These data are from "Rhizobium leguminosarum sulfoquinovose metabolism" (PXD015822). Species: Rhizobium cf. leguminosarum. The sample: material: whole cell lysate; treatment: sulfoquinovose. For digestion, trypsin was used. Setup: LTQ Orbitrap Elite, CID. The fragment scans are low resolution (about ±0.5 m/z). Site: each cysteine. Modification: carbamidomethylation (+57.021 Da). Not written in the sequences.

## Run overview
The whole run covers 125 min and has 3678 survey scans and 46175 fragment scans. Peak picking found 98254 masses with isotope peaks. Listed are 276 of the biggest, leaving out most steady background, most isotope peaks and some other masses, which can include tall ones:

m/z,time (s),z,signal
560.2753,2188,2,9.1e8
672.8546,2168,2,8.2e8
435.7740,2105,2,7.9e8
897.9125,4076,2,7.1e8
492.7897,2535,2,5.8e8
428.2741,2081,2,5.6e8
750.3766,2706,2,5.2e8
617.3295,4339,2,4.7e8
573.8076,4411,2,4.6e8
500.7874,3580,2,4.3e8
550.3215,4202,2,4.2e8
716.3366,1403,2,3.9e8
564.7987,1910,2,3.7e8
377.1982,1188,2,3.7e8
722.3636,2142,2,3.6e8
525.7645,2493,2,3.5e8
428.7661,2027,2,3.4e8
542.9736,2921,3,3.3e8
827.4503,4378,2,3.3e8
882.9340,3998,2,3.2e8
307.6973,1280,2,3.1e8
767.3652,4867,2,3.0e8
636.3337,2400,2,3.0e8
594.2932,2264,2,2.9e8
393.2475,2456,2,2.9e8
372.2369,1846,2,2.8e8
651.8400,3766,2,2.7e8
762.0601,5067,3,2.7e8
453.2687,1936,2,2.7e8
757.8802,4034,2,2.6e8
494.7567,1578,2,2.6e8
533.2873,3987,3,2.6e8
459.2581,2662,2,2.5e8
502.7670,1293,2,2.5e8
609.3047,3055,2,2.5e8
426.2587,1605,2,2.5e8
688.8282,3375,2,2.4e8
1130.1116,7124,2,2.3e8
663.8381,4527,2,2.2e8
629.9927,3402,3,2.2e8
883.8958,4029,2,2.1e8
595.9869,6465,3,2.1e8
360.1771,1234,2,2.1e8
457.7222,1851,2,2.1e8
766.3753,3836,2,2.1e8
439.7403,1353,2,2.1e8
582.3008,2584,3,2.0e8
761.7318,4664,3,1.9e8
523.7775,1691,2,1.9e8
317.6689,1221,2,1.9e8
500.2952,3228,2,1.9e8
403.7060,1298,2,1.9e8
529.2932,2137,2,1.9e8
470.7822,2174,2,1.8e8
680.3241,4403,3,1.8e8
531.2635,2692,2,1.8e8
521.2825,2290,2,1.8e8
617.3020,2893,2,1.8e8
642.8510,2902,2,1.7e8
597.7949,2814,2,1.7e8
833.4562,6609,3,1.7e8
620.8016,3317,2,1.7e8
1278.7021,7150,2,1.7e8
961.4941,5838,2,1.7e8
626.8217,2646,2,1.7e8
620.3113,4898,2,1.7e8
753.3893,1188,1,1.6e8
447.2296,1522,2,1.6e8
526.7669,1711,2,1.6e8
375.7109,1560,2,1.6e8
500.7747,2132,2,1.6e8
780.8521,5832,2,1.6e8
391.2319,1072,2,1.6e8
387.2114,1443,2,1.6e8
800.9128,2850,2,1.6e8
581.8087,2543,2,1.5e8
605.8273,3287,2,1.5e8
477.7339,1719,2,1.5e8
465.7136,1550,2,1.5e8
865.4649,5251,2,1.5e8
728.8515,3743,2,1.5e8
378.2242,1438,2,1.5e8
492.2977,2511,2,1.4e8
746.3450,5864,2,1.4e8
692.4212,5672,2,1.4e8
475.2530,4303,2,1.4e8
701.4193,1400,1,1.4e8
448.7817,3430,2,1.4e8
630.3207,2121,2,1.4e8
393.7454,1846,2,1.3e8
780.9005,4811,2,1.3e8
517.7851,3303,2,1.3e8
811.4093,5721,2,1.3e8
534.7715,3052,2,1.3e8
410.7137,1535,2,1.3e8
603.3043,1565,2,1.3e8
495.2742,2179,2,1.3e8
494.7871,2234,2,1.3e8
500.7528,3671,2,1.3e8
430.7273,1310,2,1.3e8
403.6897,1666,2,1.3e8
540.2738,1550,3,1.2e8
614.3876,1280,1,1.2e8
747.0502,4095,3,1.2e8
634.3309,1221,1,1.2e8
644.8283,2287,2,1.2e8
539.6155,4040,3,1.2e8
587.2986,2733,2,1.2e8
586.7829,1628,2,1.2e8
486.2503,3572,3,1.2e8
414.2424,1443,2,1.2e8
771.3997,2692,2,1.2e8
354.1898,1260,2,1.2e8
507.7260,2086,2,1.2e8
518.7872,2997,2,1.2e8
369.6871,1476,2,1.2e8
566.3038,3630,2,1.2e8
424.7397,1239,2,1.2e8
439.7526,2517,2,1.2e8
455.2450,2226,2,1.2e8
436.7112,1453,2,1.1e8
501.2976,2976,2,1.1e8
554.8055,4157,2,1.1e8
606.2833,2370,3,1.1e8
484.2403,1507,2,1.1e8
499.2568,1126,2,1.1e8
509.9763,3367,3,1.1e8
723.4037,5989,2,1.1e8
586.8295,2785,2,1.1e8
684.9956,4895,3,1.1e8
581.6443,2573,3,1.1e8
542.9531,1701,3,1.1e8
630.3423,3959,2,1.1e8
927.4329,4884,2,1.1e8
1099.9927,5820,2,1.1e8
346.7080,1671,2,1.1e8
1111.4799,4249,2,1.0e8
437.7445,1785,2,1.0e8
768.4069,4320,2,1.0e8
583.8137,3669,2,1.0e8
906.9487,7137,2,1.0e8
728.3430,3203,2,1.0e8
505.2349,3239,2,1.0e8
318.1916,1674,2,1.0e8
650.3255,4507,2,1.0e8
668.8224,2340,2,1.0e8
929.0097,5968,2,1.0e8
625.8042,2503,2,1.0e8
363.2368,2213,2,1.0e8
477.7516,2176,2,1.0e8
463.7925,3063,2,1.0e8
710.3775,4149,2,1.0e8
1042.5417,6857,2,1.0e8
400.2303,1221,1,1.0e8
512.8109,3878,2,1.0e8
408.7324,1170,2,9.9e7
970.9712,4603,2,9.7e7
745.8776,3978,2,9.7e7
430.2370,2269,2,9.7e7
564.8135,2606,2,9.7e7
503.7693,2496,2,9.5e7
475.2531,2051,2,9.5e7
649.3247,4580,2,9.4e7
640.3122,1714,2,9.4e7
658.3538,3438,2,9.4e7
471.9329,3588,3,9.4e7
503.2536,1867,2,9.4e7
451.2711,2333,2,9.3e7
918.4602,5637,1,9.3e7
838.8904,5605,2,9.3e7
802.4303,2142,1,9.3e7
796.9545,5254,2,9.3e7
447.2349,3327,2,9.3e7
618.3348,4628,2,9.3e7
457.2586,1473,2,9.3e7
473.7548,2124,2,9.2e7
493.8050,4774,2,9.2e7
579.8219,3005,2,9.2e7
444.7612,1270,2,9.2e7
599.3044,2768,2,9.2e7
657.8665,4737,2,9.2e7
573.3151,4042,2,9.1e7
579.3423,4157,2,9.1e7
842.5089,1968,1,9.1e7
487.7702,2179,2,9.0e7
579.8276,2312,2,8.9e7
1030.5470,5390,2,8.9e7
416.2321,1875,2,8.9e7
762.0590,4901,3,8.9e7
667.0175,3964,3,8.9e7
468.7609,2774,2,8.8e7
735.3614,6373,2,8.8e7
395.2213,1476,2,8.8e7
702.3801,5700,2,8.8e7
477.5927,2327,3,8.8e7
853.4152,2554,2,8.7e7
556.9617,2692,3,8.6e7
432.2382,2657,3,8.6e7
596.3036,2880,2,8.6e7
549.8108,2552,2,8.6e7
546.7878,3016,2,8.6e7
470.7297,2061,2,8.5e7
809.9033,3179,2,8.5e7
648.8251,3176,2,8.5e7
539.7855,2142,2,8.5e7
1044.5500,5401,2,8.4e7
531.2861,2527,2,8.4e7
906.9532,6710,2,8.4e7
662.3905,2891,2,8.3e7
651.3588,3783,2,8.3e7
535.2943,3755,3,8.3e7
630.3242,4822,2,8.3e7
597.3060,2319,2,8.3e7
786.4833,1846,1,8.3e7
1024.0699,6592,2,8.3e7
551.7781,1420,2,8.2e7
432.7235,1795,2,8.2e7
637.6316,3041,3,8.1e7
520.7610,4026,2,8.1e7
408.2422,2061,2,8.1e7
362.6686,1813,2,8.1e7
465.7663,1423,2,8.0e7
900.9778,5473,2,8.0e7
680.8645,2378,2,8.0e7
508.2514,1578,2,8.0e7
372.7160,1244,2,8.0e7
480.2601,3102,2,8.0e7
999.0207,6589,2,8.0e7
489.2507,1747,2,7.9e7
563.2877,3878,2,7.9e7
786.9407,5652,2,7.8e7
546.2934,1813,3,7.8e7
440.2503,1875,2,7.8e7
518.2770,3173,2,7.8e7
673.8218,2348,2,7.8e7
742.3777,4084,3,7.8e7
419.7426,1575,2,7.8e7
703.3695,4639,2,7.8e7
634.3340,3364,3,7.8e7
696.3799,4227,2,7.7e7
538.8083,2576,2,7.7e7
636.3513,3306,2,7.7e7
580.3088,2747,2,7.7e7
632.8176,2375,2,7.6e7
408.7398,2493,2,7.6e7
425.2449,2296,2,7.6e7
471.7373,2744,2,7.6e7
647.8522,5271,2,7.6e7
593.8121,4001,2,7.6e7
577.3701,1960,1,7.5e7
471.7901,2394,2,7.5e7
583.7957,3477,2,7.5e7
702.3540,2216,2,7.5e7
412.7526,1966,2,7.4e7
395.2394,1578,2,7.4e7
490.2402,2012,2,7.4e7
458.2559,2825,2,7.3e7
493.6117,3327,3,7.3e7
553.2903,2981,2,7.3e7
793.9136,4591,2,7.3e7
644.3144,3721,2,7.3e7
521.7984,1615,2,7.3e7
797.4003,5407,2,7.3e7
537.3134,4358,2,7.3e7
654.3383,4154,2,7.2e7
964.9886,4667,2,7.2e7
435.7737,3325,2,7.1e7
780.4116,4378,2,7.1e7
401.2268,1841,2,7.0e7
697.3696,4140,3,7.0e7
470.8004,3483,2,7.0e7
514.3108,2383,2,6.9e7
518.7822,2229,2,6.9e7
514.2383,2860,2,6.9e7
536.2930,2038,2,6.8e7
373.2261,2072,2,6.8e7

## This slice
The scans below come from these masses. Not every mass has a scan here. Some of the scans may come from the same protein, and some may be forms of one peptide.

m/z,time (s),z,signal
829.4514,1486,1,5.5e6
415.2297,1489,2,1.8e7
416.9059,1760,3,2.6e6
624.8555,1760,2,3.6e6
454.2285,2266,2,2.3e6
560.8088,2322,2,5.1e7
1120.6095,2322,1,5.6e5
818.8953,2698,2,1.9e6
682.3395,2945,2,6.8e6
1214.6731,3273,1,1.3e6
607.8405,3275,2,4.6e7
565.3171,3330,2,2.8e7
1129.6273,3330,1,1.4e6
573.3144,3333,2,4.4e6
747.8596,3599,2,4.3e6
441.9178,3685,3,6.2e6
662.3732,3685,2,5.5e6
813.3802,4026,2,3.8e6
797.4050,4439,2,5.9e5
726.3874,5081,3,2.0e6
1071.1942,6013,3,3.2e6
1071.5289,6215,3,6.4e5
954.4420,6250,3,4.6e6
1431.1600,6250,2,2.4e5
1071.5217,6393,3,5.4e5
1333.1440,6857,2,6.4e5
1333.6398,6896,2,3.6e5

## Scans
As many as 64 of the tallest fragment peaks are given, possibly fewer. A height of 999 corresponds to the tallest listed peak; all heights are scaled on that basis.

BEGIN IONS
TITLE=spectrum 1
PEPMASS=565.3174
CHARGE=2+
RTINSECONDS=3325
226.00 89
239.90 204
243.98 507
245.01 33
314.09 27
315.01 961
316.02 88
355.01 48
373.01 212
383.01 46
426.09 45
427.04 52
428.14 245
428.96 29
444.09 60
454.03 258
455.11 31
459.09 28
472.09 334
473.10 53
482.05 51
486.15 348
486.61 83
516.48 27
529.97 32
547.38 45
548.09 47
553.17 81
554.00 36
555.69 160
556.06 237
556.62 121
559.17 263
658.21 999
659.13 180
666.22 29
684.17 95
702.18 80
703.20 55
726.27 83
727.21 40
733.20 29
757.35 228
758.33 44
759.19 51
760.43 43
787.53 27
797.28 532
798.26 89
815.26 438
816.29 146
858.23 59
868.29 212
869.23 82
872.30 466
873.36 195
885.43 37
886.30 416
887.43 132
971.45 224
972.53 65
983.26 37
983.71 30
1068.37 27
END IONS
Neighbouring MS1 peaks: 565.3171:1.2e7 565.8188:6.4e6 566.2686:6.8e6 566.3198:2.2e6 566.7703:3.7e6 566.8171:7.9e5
Matched peaks:
mz,ion
226.00,y2-18
239.90,b3-18
243.98,y2
315.01,y3
355.01,b4-18
373.01,b4
428.14,y4
428.96,y4 13C
444.09,a5
454.03,b5-18
455.11,b5-18 13C
472.09,b5
473.10,b5 13C
486.15,y9^2+
553.17,b6-18
554.00,b6-18 13C
556.06,parent-18^2+
559.17,y5
658.21,y6
659.13,y6 13C
684.17,b7-18
702.18,b7
757.35,y7
758.33,y7 13C
797.28,b8-18
798.26,b8-18 13C
815.26,b8
816.29,b8 13C
868.29,b9-18
869.23,b9-18 13C
872.30,y8
873.36,y8 13C
886.30,b9
887.43,b9 13C
971.45,y9
972.53,y9 13C
983.26,b10
Best candidate: ASVDVVMIAPK
Reliability: almost certain, 99%
Close rivals: none found
Source protein: Ketol-acid reductoisomerase (NADP(+)) (ilvC, A0A179BGN2, Rhizobium leguminosarum)

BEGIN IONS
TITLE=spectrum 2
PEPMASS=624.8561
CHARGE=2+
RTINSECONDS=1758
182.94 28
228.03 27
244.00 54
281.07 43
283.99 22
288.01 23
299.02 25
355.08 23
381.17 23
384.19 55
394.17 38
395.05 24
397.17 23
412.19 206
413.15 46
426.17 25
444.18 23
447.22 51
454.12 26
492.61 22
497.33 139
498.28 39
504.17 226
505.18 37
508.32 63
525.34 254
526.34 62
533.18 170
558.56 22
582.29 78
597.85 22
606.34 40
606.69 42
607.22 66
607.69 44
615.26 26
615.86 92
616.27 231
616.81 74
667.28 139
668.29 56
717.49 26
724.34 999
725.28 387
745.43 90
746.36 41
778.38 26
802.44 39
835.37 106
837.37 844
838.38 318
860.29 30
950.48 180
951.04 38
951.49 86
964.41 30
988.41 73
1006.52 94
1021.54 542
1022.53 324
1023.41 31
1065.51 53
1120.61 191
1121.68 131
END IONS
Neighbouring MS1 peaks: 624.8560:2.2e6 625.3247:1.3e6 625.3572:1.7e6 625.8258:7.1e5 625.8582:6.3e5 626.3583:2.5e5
Matched peaks:
mz,ion
228.03,b2
281.07,b3-18
299.02,b3
384.19,a4
394.17,b4-18
412.19,b4
413.15,b4 13C
447.22,y4
497.33,a5
504.17,y5
505.18,y5 13C
508.32,b5-17
525.34,b5
526.34,b5 13C
582.29,b6
615.86,parent-18^2+
667.28,y6
668.29,y6 13C
724.34,y7
725.28,y7 13C
745.43,b7
746.36,b7 13C
802.44,b8
837.37,y8
838.38,y8 13C
950.48,y9
1021.54,y10
1022.53,y10 13C
1120.61,y11
1121.68,y11 13C
Best candidate: KVAIIGYGSQGR
Reliability: almost certain, 99%
Close rivals: none found
Source protein: Ketol-acid reductoisomerase (NADP(+)) (ilvC, A0A179BGN2, Rhizobium leguminosarum)

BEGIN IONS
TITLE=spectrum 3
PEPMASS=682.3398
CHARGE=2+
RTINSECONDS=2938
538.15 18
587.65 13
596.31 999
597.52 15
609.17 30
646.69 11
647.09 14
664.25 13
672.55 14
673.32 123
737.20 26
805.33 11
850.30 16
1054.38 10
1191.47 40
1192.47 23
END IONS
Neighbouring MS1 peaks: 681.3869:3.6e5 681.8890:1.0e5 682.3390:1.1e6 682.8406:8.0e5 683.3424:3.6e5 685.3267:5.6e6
Matched peaks:
mz,ion
538.15,y4
596.31,y10^2+
673.32,parent-18^2+
1054.38,b10
1191.47,y10
1192.47,y10 13C
Best candidate: ATPDELQADIYK
Reliability: almost certain, 99%
Close rivals: none found
Source protein: Ketol-acid reductoisomerase (NADP(+)) (ilvC, A0A179BGN2, Rhizobium leguminosarum)

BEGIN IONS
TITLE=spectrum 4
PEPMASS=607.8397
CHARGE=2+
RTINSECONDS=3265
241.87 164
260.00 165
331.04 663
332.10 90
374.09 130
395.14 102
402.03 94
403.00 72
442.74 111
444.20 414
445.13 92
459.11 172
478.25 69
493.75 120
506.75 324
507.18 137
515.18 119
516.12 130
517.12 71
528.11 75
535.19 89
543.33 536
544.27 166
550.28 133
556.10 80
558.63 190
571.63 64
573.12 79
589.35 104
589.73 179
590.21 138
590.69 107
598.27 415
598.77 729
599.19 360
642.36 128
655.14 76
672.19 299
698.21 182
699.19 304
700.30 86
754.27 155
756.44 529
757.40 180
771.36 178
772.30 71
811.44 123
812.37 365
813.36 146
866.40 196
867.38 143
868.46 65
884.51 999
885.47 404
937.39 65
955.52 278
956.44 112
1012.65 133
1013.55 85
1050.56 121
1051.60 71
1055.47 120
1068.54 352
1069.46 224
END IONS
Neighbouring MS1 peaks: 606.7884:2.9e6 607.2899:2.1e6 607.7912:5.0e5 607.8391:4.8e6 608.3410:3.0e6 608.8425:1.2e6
Matched peaks:
mz,ion
260.00,b3
331.04,b4
442.74,y8^2+
444.20,y4
445.13,y4 13C
459.11,b5
478.25,y9^2+
506.75,y10^2+
543.33,y5
544.27,y5 13C
550.28,y11^2+
556.10,b6-17
573.12,b6
598.77,parent-18^2+
642.36,y6
655.14,b7-17
672.19,b7
754.27,b8-17
756.44,y7
757.40,y7 13C
771.36,b8
772.30,b8 13C
866.40,b9-18
884.51,y8
885.47,y8 13C
937.39,b10-18
955.52,y9
956.44,y9 13C
1012.65,y10
1013.55,y10 13C
1050.56,b11-18
1068.54,b11
1069.46,b11 13C
Best candidate: DSGAQNVVIALK
Reliability: almost certain, 99%
Close rivals: none found
Source protein: Ketol-acid reductoisomerase (NADP(+)) (ilvC, A0A179BGN2, Rhizobium leguminosarum)

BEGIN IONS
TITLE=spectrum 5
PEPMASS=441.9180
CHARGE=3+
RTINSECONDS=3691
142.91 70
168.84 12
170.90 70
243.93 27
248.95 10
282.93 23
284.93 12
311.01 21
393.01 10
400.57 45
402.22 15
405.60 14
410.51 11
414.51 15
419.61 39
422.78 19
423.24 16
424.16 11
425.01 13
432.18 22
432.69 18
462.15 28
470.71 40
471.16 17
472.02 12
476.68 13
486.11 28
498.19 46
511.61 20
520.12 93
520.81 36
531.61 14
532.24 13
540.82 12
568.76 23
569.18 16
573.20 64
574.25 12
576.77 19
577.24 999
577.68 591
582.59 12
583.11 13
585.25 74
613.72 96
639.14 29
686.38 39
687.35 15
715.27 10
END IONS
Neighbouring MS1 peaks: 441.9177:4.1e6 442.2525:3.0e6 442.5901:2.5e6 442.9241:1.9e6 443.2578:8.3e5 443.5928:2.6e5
Matched peaks:
mz,ion
170.90,b2
243.93,y2
419.61,b8^2+
470.71,y8^2+
486.11,y4
520.12,y9^2+
577.24,y10^2+
Best candidate: GLNVHFGLIEPK
Reliability: almost certain, 98%
Close rivals: none found
Source protein: Ketol-acid reductoisomerase (NADP(+)) (ilvC, A0A179BGN2, Rhizobium leguminosarum)

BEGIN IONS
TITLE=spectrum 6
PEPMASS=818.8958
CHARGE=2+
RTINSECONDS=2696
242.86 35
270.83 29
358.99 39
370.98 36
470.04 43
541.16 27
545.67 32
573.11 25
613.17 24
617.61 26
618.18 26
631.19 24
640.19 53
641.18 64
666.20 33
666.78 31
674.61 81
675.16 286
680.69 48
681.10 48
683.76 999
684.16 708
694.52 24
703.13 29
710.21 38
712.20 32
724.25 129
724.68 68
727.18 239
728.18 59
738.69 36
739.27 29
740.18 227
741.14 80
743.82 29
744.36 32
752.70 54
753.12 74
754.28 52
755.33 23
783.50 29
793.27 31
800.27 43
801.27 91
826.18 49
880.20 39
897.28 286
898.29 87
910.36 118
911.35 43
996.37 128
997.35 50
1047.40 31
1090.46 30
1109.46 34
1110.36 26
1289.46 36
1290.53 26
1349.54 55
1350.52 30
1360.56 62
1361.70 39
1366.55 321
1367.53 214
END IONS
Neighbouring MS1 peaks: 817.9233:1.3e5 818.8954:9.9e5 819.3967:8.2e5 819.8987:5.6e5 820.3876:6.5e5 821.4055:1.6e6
Matched peaks:
mz,ion
573.11,y6-17
613.17,a7
641.18,b7
675.16,y13-18^2+ or y13-17^2+
683.76,y13^2+
710.21,y7-17
724.25,b15^2+ or y14-18^2+
727.18,y7
728.18,y7 13C
740.18,b8
741.14,b8 13C
793.27,b9-18
826.18,y8
880.20,y9-17
897.28,y9
898.29,y9 13C
910.36,b10
911.35,b10 13C
996.37,y10
997.35,y10 13C
1047.40,b11
1109.46,y11
1110.36,y11 13C
1289.46,b13
1290.53,b13 13C
1349.54,y13-17
1350.52,y13-17 13C
1360.56,b14
1361.70,b14 13C
1366.55,y13
1367.53,y13 13C
Best candidate: GGGVPCLVAVHQNASGN
Reliability: almost certain, 99%
Close rivals: none found
Source protein: Ketol-acid reductoisomerase (NADP(+)) (ilvC, A0A179BGN2, Rhizobium leguminosarum)

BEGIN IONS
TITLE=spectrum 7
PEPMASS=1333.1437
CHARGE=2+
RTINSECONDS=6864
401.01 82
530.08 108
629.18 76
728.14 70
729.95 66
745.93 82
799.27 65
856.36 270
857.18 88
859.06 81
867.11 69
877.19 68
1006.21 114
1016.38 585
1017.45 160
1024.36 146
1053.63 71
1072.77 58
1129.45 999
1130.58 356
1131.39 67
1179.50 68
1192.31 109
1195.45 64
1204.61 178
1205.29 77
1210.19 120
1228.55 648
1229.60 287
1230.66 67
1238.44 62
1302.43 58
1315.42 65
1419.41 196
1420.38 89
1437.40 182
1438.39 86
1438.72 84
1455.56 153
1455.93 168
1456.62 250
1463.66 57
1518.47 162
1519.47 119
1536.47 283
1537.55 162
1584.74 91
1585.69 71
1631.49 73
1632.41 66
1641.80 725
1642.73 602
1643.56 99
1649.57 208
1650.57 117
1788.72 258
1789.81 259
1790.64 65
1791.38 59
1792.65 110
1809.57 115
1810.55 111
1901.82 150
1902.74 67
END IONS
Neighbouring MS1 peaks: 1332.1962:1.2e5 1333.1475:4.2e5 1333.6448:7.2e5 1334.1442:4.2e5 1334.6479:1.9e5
Matched peaks:
mz,ion
401.01,b3-18 or y3
530.08,y4 or b4-18
629.18,y5
728.14,y13^2+
745.93,b6-18
799.27,y7
856.36,y8
857.18,y8 13C
859.06,b7-18
877.19,b7
1006.21,b8-18
1016.38,y9
1017.45,y9 13C
1024.36,b8
1129.45,y10
1130.58,y10 13C
1192.31,b10-18
1210.19,b10
1228.55,y11
1229.60,y11 13C
1419.41,b12-18
1437.40,b12
1438.39,b12 13C
1438.72,y13-17
1455.56,y13
1518.47,b13-18
1536.47,b13
1537.55,b13 13C
1584.74,y14
1585.69,y14 13C
1631.49,b14-18
1632.41,b14-18 13C
1641.80,y15
1642.73,y15 13C
1649.57,b14
1650.57,b14 13C
1788.72,y16
1789.81,y16 13C
1792.65,b15-17
1809.57,b15
1810.55,b15 13C
1901.82,y17
1902.74,y17 13C
Best candidate: EECETDLFGEQVVLCGGLVELIR
Reliability: almost certain, 99%
Close rivals: none found
Source protein: Ketol-acid reductoisomerase (NADP(+)) (ilvC, A0A179BGN2, Rhizobium leguminosarum)

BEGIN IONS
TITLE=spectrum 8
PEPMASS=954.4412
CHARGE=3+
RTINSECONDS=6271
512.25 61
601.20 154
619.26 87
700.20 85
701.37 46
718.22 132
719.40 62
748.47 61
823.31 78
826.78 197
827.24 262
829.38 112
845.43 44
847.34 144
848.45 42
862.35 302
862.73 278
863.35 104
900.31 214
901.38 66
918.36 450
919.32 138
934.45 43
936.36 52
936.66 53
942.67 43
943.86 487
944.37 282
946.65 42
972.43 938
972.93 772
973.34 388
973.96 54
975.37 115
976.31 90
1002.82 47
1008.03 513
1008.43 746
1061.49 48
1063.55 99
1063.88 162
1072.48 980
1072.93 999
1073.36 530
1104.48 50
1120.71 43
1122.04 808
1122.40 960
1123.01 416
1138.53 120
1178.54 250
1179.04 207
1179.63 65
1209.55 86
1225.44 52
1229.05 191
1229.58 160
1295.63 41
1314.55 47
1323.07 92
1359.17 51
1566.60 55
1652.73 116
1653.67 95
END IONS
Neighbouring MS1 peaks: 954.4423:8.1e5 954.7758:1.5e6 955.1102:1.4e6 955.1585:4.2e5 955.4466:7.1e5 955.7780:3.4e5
Matched peaks:
mz,ion
512.25,y4
601.20,b6-18
619.26,b6
718.22,b7 or b14^2+
748.47,y19^3+
827.24,y13^2+
829.38,b8-18
847.34,b8
848.45,b8 13C
862.35,y14^2+
918.36,b9
919.32,b9 13C
943.86,y15^2+
972.43,y16^2+
975.37,b10
976.31,b10 13C
1008.43,y17^2+
1061.49,y8
1063.55,y18-18^2+
1072.93,y18^2+
1122.40,y19^2+
1138.53,b11
1178.54,y20^2+
1209.55,b12
1229.05,y21^2+
1295.63,y10
1566.60,b15
1652.73,y13
1653.67,y13 13C
Best candidate: AGFETLVEAGYAPEMAYFECLHEVK
Reliability: almost certain, 99%
Close rivals: none found
Source protein: Ketol-acid reductoisomerase (NADP(+)) (ilvC, A0A179BGN2, Rhizobium leguminosarum)

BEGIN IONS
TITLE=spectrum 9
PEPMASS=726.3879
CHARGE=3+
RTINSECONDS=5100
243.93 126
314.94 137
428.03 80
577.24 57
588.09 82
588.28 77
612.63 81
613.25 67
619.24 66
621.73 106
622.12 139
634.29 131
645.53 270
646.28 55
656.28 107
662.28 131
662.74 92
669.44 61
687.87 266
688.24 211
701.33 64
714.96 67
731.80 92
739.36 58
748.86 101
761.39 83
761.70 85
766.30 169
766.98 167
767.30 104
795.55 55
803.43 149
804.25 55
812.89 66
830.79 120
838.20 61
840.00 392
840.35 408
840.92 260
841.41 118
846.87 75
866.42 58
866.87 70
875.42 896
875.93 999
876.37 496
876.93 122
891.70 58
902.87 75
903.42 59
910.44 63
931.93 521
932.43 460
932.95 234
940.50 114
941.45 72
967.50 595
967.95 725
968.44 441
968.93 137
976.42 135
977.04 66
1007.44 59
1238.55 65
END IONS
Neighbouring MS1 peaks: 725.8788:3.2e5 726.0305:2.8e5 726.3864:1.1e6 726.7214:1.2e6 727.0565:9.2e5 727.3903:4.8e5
Matched peaks:
mz,ion
243.93,y2 or b3
314.94,b4
428.03,b5
577.24,y10^2+
619.24,b13^2+
621.73,y17^3+
634.29,y11^2+
645.53,y18^3+ or b19^3+
656.28,y6
662.28,y12^2+
687.87,b14^2+
761.70,b15^2+
766.30,y14^2+
803.43,y7
804.25,y7 13C
830.79,y15-18^2+
840.35,y15^2+
866.42,y16-18^2+
875.93,y16^2+
902.87,b18^2+
931.93,y17^2+
940.50,y8
941.45,y8 13C
967.50,y18^2+ or b19^2+
Best candidate: DGAAIAFAHGLNVHFGLIEPK
Reliability: almost certain, 99%
Close rivals: none found
Source protein: Ketol-acid reductoisomerase (NADP(+)) (ilvC, A0A179BGN2, Rhizobium leguminosarum)

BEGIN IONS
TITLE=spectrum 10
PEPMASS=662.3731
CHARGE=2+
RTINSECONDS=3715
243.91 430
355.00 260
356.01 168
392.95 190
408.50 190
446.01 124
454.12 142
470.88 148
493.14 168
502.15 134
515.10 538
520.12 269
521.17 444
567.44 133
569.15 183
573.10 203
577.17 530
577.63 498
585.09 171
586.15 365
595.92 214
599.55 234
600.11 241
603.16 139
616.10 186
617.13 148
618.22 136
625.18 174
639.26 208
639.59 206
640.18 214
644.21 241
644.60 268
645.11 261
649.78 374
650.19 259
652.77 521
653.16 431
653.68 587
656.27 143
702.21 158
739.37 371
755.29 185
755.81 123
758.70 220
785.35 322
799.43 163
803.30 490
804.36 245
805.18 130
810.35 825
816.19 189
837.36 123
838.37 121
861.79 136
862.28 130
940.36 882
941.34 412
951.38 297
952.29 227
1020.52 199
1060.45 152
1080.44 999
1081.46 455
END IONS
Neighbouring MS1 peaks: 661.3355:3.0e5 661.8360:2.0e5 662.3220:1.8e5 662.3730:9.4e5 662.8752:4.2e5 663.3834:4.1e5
Same neutral mass as scan 5, in a different charge state and at about the same time. The peaks in common include that scan's y2, y9^2+ and y10^2+.
Matched peaks:
mz,ion
243.91,y2
493.14,a5
520.12,y9^2+
521.17,b5
577.17,y10^2+
639.26,y6-17
640.18,a6
650.19,b6-18
653.68,parent-18^2+
656.27,y6
803.30,y7
804.36,y7 13C
940.36,y8
941.34,y8 13C
951.38,b9
952.29,b9 13C
1080.44,b10
1081.46,b10 13C
Best candidate: GLNVHFGLIEPK
Reliability: almost certain, 99%
Close rivals: none found
Source protein: Ketol-acid reductoisomerase (NADP(+)) (ilvC, A0A179BGN2, Rhizobium leguminosarum)

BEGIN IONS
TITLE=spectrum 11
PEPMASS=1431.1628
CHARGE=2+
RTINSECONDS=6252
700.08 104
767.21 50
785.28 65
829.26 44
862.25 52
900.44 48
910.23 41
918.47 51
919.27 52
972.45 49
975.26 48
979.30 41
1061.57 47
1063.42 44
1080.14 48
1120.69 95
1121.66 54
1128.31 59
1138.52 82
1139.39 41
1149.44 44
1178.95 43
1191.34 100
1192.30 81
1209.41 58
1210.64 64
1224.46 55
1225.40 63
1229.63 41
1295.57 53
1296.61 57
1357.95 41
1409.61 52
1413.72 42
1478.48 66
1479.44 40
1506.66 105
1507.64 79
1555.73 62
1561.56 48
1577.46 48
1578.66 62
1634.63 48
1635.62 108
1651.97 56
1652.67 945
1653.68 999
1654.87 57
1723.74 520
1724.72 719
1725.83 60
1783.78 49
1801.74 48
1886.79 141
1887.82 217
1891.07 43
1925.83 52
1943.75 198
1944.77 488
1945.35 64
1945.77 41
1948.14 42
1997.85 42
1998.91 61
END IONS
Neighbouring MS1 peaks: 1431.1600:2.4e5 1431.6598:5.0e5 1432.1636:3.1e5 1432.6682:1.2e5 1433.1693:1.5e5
Same neutral mass as scan 8, in a different charge state and at about the same time. The peaks in common include scan 8's b9, b11, b12, y8, y10, y13 and y16^2+.
Matched peaks:
mz,ion
785.28,y6
900.44,b9-18
918.47,b9
972.45,y16^2+
1061.57,y8
1138.52,b11
1139.39,b11 13C
1209.41,b12
1224.46,y9
1295.57,y10
1409.61,y11-17
1555.73,y12
1634.63,y13-18
1635.62,y13-17
1652.67,y13
1653.68,y13 13C
1723.74,y14
1886.79,y15
1925.83,y16-18
1943.75,y16
1997.85,y17-17
1998.91,y17-17 13C
Best candidate: AGFETLVEAGYAPEMAYFECLHEVK
Reliability: almost certain, 99%
Close rivals: none found
Source protein: Ketol-acid reductoisomerase (NADP(+)) (ilvC, A0A179BGN2, Rhizobium leguminosarum)

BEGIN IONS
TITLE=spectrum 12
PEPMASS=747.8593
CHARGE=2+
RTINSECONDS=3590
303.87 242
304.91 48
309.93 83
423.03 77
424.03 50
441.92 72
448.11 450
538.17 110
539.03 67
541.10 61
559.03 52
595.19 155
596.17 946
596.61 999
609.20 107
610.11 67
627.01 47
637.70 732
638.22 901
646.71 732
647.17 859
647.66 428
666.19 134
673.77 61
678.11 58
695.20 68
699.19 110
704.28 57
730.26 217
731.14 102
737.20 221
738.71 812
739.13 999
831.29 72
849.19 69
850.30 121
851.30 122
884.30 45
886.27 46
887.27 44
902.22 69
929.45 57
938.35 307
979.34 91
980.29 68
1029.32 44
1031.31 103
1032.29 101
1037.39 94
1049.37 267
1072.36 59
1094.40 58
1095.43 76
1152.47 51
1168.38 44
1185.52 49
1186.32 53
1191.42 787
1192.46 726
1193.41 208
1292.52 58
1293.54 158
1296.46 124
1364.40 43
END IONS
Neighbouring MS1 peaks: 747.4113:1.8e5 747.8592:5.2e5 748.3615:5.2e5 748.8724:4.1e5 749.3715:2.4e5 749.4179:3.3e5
Compared with scan 3, the neutral mass is about 131.04 Da heavier. Recurring here: that scan's y4, y10 and y10^2+. Moved by the same mass: scan 3's b10 to 1185.52 (b11 here).
Matched peaks:
mz,ion
303.87,b3
309.93,y2
423.03,y3
538.17,y4
596.61,y10^2+
609.20,y5
627.01,b6-18
647.17,y11^2+
730.26,a7
737.20,y6
739.13,parent-18^2+
850.30,y7
886.27,b8
979.34,y8
980.29,y8 13C
1072.36,b10
1094.40,y9
1168.38,b11-17
1185.52,b11
1191.42,y10
1192.46,y10 13C
1292.52,y11
Best candidate: MATPDELQADIYK
Reliability: almost certain, 99%
Close rivals: none found
Source protein: Ketol-acid reductoisomerase (NADP(+)) (ilvC, A0A179BGN2, Rhizobium leguminosarum)

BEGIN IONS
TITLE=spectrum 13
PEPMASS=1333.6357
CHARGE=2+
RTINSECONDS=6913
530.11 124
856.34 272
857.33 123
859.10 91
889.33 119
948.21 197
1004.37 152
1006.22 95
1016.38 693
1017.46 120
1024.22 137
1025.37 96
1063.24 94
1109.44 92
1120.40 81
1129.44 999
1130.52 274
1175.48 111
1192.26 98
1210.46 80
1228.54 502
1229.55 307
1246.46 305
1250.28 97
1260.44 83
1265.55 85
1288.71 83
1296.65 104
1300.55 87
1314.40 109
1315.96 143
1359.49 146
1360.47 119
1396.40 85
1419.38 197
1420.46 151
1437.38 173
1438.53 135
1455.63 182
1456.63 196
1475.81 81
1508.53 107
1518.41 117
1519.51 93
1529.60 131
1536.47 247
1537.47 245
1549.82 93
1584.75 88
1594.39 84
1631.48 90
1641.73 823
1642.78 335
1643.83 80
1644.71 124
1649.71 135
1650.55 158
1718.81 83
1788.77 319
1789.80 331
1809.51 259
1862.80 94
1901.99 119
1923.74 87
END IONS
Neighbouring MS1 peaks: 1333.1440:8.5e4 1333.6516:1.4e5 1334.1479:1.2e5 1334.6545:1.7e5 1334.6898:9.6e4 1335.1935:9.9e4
Matched peaks:
mz,ion
530.11,y4
856.34,y8
857.33,y8 13C
859.10,b7-18
1006.22,b8-18
1016.38,y9
1017.46,y9 13C
1024.22,b8
1025.37,b8 13C
1063.24,b9-18
1129.44,y10
1130.52,y10 13C
1192.26,b10-18
1210.46,y11-18 or b10
1228.54,y11
1229.55,y11 13C
1419.38,b12-18
1420.46,b12-18 13C
1437.38,b12
1438.53,b12 13C
1455.63,y13
1456.63,y13 13C
1508.53,a13
1518.41,b13-18
1536.47,b13
1537.47,b13 13C
1584.75,y14
1631.48,b14-18
1641.73,y15
1642.78,y15 13C
1649.71,b14
1650.55,b14 13C
1788.77,y16
1789.80,y16 13C
1809.51,b15
1901.99,y17
1923.74,b17
Best candidate: EECETDLFGEQVVLCGGLVELIR with an M+1 precursor
Reliability: highly likely, 90%
Close rivals: none found
Source protein: Ketol-acid reductoisomerase (NADP(+)) (ilvC, A0A179BGN2, Rhizobium leguminosarum)

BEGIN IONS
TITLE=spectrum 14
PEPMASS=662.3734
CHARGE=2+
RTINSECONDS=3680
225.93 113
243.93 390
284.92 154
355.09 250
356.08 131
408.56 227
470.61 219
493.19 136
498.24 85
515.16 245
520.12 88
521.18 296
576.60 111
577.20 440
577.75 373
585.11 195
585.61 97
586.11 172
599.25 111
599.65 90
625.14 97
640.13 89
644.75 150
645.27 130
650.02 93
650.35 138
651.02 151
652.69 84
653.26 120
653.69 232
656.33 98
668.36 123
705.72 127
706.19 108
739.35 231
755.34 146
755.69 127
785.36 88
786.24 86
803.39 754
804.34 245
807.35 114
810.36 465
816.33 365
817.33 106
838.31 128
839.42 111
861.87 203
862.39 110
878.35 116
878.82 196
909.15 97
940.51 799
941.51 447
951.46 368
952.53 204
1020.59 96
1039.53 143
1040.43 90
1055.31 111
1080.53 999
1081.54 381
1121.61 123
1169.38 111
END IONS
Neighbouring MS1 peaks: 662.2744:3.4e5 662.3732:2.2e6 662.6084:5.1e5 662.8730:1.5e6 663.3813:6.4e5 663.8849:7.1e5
The same precursor as scan 10. Shared peaks include that scan's b5, b9, b10, y2, y6, y7, y8 and y10^2+.
Matched peaks:
mz,ion
243.93,y2
355.09,y3-18
493.19,a5
521.18,b5
577.20,y10^2+
599.25,y5
650.35,b6-18
653.26,parent-18^2+
656.33,y6
668.36,b6
785.36,y7-18
803.39,y7
804.34,y7 13C
838.31,b8
940.51,y8
941.51,y8 13C
951.46,b9
952.53,b9 13C
1039.53,y9
1040.43,y9 13C
1080.53,b10
1081.54,b10 13C
Best candidate: GLNVHFGLIEPK
Reliability: almost certain, 99%
Close rivals: none found
Source protein: Ketol-acid reductoisomerase (NADP(+)) (ilvC, A0A179BGN2, Rhizobium leguminosarum)

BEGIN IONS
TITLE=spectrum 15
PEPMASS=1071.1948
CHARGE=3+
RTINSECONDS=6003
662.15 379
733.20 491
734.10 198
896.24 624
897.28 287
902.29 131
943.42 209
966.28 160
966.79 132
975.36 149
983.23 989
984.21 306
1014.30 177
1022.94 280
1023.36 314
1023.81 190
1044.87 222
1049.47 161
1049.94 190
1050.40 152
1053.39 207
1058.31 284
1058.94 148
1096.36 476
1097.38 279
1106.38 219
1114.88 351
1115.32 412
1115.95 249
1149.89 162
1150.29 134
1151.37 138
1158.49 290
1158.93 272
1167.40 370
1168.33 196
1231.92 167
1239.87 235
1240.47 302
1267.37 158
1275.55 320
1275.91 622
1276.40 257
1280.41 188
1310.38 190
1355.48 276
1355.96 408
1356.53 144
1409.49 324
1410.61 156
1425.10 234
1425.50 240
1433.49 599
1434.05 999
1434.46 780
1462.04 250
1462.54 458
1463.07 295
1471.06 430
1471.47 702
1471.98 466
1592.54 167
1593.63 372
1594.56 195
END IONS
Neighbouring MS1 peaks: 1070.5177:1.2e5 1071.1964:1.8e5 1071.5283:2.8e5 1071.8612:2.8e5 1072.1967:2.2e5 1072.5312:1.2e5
Matched peaks:
mz,ion
662.15,y7
733.20,y8
734.10,y8 13C
896.24,y9
897.28,y9 13C
902.29,b19^2+
966.79,b20^2+
983.23,y10
984.21,y10 13C
1023.36,b21^2+
1049.47,b22-18^2+
1058.31,b22^2+
1096.36,y11
1097.38,y11 13C
1115.32,b23^2+
1151.37,y23^2+
1158.93,b24^2+
1167.40,y12
1168.33,y12 13C
1240.47,b25^2+
1275.91,b26^2+
1280.41,y13
1355.96,b27^2+
1409.49,y14
1410.61,y14 13C
1434.05,b29^2+
1462.54,b30^2+
1471.47,y29^2+
1593.63,y16
1594.56,y16 13C
Best candidate: GGGVPCLVAVHQNASGNALELALSYACGVGGGR
Reliability: highly likely, 90%
Close rivals: none found
Source protein: Ketol-acid reductoisomerase (NADP(+)) (ilvC, A0A179BGN2, Rhizobium leguminosarum)

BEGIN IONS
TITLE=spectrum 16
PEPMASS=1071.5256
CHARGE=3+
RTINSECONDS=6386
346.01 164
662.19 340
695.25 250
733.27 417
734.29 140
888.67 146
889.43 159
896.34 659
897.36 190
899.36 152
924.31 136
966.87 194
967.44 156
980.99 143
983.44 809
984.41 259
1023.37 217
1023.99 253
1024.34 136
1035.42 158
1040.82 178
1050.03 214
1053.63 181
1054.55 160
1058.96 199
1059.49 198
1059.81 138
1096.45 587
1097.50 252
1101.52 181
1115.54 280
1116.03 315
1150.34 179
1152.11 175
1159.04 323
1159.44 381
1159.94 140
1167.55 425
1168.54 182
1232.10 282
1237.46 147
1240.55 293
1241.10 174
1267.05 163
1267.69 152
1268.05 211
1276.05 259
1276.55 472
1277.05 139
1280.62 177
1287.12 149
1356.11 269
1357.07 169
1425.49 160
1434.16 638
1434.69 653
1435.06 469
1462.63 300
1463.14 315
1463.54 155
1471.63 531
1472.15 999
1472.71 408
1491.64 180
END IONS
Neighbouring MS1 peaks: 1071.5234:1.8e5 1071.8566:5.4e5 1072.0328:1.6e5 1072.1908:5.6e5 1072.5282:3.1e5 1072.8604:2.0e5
Matched peaks:
mz,ion
346.01,y4
662.19,y7
733.27,y8
734.29,y8 13C
896.34,y9
897.36,y9 13C
966.87,b20^2+
983.44,y10
984.41,y10 13C
1023.99,b21^2+
1050.03,b22-18^2+
1058.96,b22^2+
1096.45,y11
1097.50,y11 13C
1116.03,b23^2+
1152.11,y23^2+
1159.44,b24^2+
1167.55,y12
1168.54,y12 13C
1237.46,y25^2+
1240.55,b25^2+
1267.05,b26-18^2+
1276.55,b26^2+
1280.62,y13
1287.12,y26^2+
1356.11,b27^2+
1434.69,b29^2+
1463.14,b30^2+
1472.15,y29^2+
1491.64,b31^2+
Best candidate: GGGVPCLVAVHQNASGN[Deamidated]ALELALSYACGVGGGR
Reliability: about even, 45%
Close rivals: GGGVPCLVAVHQN[Deamidated]ASGNALELALSYACGVGGGR - less likely, 35%; GGGVPCLVAVHQ[Deamidated]NASGNALELALSYACGVGGGR - less likely, 5%
Source protein: Ketol-acid reductoisomerase (NADP(+)) (ilvC, A0A179BGN2, Rhizobium leguminosarum)

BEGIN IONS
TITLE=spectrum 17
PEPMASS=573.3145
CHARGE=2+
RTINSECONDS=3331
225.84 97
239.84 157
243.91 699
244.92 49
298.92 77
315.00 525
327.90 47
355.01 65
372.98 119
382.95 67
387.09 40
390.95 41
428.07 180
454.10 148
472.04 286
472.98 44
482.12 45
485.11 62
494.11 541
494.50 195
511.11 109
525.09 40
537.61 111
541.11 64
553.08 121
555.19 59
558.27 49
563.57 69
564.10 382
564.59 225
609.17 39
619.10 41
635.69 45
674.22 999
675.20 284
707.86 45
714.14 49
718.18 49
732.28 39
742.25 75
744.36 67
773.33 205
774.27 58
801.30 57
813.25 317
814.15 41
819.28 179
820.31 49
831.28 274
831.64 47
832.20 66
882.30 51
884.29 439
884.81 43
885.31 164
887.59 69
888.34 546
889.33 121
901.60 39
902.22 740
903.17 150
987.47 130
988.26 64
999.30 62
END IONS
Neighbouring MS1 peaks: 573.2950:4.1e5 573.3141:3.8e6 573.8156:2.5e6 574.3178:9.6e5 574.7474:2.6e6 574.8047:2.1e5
Compared with scan 1, this peptide measures about 15.99 Da heavier. Shared peaks include that scan's b4, b5, y2, y3 and y4. Moved by the same mass: that scan's b7 to 718.18, b8 to 831.28, b9 to 902.22, b10 to 999.30, y6 to 674.22.
Matched peaks:
mz,ion
239.84,b3-18
243.91,y2
315.00,y3
355.01,b4-18
372.98,b4
387.09,y7^2+
428.07,y4
454.10,b5-18
472.04,b5
472.98,b5 13C
494.11,y9^2+
537.61,y10^2+
553.08,b6-18
564.10,parent-18^2+
674.22,y6
675.20,y6 13C
718.18,b7
773.33,y7
774.27,y7 13C
813.25,b8-18
814.15,b8-18 13C
831.28,b8
884.29,b9-18
888.34,y8
889.33,y8 13C
902.22,b9
903.17,b9 13C
987.47,y9
999.30,b10
Best candidate: ASVDVVM[Oxidation]IAPK
Reliability: almost certain, 99%
Close rivals: none found
Source protein: Ketol-acid reductoisomerase (NADP(+)) (ilvC, A0A179BGN2, Rhizobium leguminosarum)

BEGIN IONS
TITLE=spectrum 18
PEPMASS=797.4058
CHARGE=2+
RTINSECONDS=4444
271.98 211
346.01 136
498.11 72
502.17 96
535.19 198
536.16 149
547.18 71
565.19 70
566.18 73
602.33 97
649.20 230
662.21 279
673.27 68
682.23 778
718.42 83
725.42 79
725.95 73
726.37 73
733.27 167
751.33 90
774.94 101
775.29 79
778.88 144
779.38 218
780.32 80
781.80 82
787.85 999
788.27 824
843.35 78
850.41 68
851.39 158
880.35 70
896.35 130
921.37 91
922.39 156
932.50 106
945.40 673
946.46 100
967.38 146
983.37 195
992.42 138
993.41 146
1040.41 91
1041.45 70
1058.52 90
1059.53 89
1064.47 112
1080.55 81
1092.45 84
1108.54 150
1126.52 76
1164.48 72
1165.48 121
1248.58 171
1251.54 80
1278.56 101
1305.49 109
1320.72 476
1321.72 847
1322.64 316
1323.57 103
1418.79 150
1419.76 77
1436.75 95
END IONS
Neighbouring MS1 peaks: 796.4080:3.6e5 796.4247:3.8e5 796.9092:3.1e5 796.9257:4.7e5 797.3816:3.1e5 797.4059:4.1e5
Relative to scan 15, this peptide measures about 1617.77 Da lighter. Recurring here: scan 15's y7, y8, y9 and y10.
Matched peaks:
mz,ion
271.98,y3-17
346.01,y4
498.11,b5
502.17,y6
662.21,y7
733.27,y8
788.27,parent-18^2+
843.35,b8-18
896.35,y9
932.50,b9
983.37,y10
1064.47,a10
1092.45,b10
1248.58,b12
1305.49,b13
Best candidate: ALELALSYACGVGGGR
Reliability: almost certain, 99%
Close rivals: none found
Source protein: Ketol-acid reductoisomerase (NADP(+)) (ilvC, A0A179BGN2, Rhizobium leguminosarum)

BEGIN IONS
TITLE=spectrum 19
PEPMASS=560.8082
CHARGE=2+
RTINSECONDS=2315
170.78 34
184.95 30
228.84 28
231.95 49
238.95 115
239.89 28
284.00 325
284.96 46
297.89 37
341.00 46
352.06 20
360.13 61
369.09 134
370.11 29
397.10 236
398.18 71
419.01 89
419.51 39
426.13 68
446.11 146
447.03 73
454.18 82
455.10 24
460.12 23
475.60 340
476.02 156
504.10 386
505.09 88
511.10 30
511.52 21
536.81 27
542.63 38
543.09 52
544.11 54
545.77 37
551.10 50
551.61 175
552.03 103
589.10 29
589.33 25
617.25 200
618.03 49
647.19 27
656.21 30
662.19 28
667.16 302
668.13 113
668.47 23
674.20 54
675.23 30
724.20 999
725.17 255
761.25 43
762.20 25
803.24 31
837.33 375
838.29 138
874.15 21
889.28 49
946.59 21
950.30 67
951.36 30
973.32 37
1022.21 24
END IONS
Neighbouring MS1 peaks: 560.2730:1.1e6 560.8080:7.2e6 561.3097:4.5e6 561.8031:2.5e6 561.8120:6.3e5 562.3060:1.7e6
Compared with scan 2, this peptide measures about 128.10 Da lighter. Shared peaks include scan 2's y5, y6, y7, y8 and y9. Shifted by that mass: scan 2's b4 to 284.00 (b3 here), b5 to 397.10 (b4 here), b6 to 454.18 (b5 here), b7 to 617.25 (b6 here), b8 to 674.20 (b7 here).
Matched peaks:
mz,ion
231.95,y2
284.00,b3
360.13,y3
369.09,a4
397.10,b4
398.18,b4 13C
419.01,y8^2+
426.13,a5
454.18,b5
455.10,b5 13C
475.60,y9^2+
504.10,y5
505.09,y5 13C
511.10,y10^2+
551.61,parent-18^2+
617.25,b6
656.21,b7-18
667.16,y6
668.13,y6 13C
674.20,b7
675.23,b7 13C
724.20,y7
725.17,y7 13C
761.25,b8
762.20,b8 13C
837.33,y8
838.29,y8 13C
889.28,b9
950.30,y9
951.36,y9 13C
Best candidate: VAIIGYGSQGR
Reliability: almost certain, 99%
Close rivals: none found
Source protein: Ketol-acid reductoisomerase (NADP(+)) (ilvC, A0A179BGN2, Rhizobium leguminosarum)

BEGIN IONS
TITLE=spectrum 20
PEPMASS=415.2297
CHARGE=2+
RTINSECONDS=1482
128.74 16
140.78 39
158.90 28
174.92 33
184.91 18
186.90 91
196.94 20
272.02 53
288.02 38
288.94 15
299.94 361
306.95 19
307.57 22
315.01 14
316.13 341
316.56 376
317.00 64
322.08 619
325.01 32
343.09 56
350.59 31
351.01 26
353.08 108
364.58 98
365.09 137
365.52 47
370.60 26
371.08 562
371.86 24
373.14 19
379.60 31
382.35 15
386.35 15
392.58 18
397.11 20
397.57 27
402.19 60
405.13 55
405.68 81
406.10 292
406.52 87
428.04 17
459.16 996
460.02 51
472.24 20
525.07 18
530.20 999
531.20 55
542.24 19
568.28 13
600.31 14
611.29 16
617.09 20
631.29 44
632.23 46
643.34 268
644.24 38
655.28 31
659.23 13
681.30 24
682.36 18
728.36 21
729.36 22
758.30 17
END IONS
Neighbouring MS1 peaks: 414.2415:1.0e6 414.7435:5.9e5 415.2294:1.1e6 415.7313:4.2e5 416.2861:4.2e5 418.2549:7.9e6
Matched peaks:
mz,ion
158.90,a2
174.92,y1
186.90,b2
272.02,a3
288.02,y2
299.94,b3
322.08,y6^2+
343.09,a4
353.08,b4-18
371.08,b4
379.60,y7^2+
402.19,y3
406.10,parent-18^2+
459.16,y4
460.02,y4 13C
530.20,y5
531.20,y5 13C
643.34,y6
644.24,y6 13C
655.28,b7
Best candidate: ADIAGNIR
Reliability: almost certain, 99%
Close rivals: none found
Source protein: Ketol-acid reductoisomerase (NADP(+)) (ilvC, A0A179BGN2, Rhizobium leguminosarum)

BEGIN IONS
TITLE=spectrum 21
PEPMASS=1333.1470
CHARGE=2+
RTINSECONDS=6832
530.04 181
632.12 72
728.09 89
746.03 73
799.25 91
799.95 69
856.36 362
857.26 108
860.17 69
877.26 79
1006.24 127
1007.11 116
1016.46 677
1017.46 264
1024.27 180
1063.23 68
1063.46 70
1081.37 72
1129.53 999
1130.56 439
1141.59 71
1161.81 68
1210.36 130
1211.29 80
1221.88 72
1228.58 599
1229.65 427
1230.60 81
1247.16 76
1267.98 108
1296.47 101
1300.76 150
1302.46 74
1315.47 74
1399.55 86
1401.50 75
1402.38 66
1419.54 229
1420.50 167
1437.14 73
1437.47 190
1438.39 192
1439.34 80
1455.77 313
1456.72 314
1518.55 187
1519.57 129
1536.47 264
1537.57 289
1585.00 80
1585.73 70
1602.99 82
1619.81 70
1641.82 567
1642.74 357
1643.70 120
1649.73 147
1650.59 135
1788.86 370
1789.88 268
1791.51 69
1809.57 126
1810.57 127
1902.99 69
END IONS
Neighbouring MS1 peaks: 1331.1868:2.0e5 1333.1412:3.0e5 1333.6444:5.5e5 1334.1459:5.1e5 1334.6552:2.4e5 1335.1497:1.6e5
Same precursor as scan 7. Shared peaks include that scan's y7, y8, y9, y10, y11, y13, y15 and y16.
Matched peaks:
mz,ion
530.04,b4-18
632.12,b5-17
746.03,b6-18
799.25,y7
856.36,y8
857.26,y8 13C
860.17,b7-17
877.26,b7
1006.24,b8-18
1016.46,y9
1017.46,y9 13C
1024.27,b8
1063.46,b9-18
1081.37,b9
1129.53,y10
1130.56,y10 13C
1210.36,b10
1211.29,b10 13C
1228.58,y11
1229.65,y11 13C
1419.54,b12-18
1437.47,b12
1438.39,b12 13C
1455.77,y13
1456.72,y13 13C
1518.55,b13-18
1519.57,b13-18 13C
1536.47,b13
1537.57,b13 13C
1641.82,y15
1642.74,y15 13C
1649.73,b14
1650.59,b14 13C
1788.86,y16
1789.88,y16 13C
1791.51,b15-18
1809.57,b15
1810.57,b15 13C
Best candidate: EECETDLFGEQVVLCGGLVELIR
Reliability: highly likely, 90%
Close rivals: none found
Source protein: Ketol-acid reductoisomerase (NADP(+)) (ilvC, A0A179BGN2, Rhizobium leguminosarum)

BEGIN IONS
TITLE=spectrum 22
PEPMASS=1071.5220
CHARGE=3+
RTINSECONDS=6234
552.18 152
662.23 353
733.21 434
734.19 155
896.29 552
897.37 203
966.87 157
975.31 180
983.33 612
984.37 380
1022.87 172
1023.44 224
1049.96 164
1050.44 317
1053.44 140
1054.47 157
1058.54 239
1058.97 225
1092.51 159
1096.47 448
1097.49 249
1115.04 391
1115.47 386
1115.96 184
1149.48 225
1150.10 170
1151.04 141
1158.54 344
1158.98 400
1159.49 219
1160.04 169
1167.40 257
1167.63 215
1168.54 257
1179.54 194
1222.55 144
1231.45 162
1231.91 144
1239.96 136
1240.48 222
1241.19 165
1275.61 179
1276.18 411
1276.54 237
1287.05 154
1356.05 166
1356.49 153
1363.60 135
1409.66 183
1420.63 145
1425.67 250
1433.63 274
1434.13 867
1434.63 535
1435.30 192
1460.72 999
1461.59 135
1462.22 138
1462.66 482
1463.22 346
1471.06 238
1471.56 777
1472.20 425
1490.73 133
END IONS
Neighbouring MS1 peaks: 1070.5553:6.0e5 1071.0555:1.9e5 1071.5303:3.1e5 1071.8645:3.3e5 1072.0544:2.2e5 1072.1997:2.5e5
Matched peaks:
mz,ion
662.23,y7
733.21,y8
734.19,y8 13C
896.29,y9
897.37,y9 13C
966.87,b20^2+
983.33,y10
984.37,y10 13C
1023.44,b21^2+
1049.96,b22-18^2+
1058.97,b22^2+
1096.47,y11
1097.49,y11 13C
1115.47,b23^2+
1149.48,y12-18
1150.10,b24-18^2+
1158.98,b24^2+
1167.40,y12
1240.48,b25^2+
1276.18,b26^2+
1287.05,y26^2+
1356.05,b27^2+
1409.66,y14
1434.13,b29^2+
1462.66,b30^2+
1471.56,y29^2+
Best candidate: GGGVPCLVAVHQNASGN[Deamidated]ALELALSYACGVGGGR
Reliability: about even, 40%
Close rivals: GGGVPCLVAVHQN[Deamidated]ASGNALELALSYACGVGGGR - less likely, 35%; GGGVPCLVAVHQ[Deamidated]NASGNALELALSYACGVGGGR - less likely, 10%
Source protein: Ketol-acid reductoisomerase (NADP(+)) (ilvC, A0A179BGN2, Rhizobium leguminosarum)

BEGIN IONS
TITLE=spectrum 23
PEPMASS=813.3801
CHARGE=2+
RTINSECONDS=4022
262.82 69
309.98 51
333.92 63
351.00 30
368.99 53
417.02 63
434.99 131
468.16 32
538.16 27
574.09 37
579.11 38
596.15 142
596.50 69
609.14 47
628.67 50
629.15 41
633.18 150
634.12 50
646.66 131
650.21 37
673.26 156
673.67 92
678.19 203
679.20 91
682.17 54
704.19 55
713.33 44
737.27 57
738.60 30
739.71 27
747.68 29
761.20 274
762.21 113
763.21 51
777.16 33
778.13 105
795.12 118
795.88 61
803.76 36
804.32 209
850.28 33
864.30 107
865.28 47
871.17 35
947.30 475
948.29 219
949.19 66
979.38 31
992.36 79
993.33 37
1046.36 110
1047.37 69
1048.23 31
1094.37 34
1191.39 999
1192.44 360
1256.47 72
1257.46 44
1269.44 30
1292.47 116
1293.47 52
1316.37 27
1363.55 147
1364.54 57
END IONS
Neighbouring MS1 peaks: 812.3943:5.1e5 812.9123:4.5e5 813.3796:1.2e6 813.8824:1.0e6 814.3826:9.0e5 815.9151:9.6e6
Compared with scan 12, this peptide measures about 131.04 Da heavier. Recurring here: scan 12's y5, y6, y7, y8, y9, y10, y10^2+ and y11. Moved by the same mass: scan 12's b3 to 434.99 (b4 here), b11 to 1316.37 (b12 here).
Matched peaks:
mz,ion
262.82,b2
309.98,y2
333.92,b3
417.02,b4-18
434.99,b4
538.16,y4
596.15,y10^2+
609.14,y5
629.15,b6-18
646.66,y11^2+
673.26,y12-18^2+
682.17,y12^2+
737.27,y6
747.68,y13^2+
804.32,parent-18^2+
850.28,y7
871.17,b8-18
979.38,y8
1094.37,y9
1191.39,y10
1192.44,y10 13C
1292.47,y11
1293.47,y11 13C
1316.37,b12
1363.55,y12
1364.54,y12 13C
Best candidate: MMATPDELQADIYK
Reliability: almost certain, 99%
Close rivals: none found
Source protein: Ketol-acid reductoisomerase (NADP(+)) (ilvC, A0A179BGN2, Rhizobium leguminosarum)

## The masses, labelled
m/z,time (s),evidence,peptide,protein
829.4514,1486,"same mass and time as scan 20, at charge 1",ADIAGNIR,ilvC
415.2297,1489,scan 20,ADIAGNIR,ilvC
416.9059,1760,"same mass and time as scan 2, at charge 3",KVAIIGYGSQGR,ilvC
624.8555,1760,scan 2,KVAIIGYGSQGR,ilvC
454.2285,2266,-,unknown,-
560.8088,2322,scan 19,VAIIGYGSQGR,ilvC
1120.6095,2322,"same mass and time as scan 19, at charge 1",VAIIGYGSQGR,ilvC
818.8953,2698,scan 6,GGGVPCLVAVHQNASGN,ilvC
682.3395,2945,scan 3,ATPDELQADIYK,ilvC
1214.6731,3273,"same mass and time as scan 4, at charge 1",DSGAQNVVIALK,ilvC
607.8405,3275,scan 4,DSGAQNVVIALK,ilvC
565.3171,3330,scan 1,ASVDVVMIAPK,ilvC
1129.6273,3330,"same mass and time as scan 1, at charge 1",ASVDVVMIAPK,ilvC
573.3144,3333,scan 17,ASVDVVM[Oxidation]IAPK,ilvC
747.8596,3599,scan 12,MATPDELQADIYK,ilvC
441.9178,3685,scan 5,GLNVHFGLIEPK,ilvC
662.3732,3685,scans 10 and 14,GLNVHFGLIEPK,ilvC
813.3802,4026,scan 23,MMATPDELQADIYK,ilvC
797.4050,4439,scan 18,ALELALSYACGVGGGR,ilvC
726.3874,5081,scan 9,DGAAIAFAHGLNVHFGLIEPK,ilvC
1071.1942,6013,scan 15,GGGVPCLVAVHQNASGNALELALSYACGVGGGR,ilvC
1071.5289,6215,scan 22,GGGVPCLVAVHQNASGN[Deamidated]ALELALSYACGVGGGR (site uncertain),ilvC
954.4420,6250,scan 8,AGFETLVEAGYAPEMAYFECLHEVK,ilvC
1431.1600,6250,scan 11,AGFETLVEAGYAPEMAYFECLHEVK,ilvC
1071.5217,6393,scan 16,GGGVPCLVAVHQNASGN[Deamidated]ALELALSYACGVGGGR (site uncertain),ilvC
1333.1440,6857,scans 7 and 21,EECETDLFGEQVVLCGGLVELIR,ilvC
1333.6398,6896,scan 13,EECETDLFGEQVVLCGGLVELIR with an M+1 precursor,ilvC

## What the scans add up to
- Scans 1, 2, 3, 4, 5, 6, 7, 8, 9, 10, 11, 12, 13, 14, 15, 16, 17, 18, 19, 20, 21, 22 and 23: 15 peptides of Ketol-acid reductoisomerase (NADP(+)) (ilvC, A0A179BGN2, Rhizobium leguminosarum). These scans cover residues 18-29, 37-48, 78-131, 144-176 and 186-233 of its 339 residues.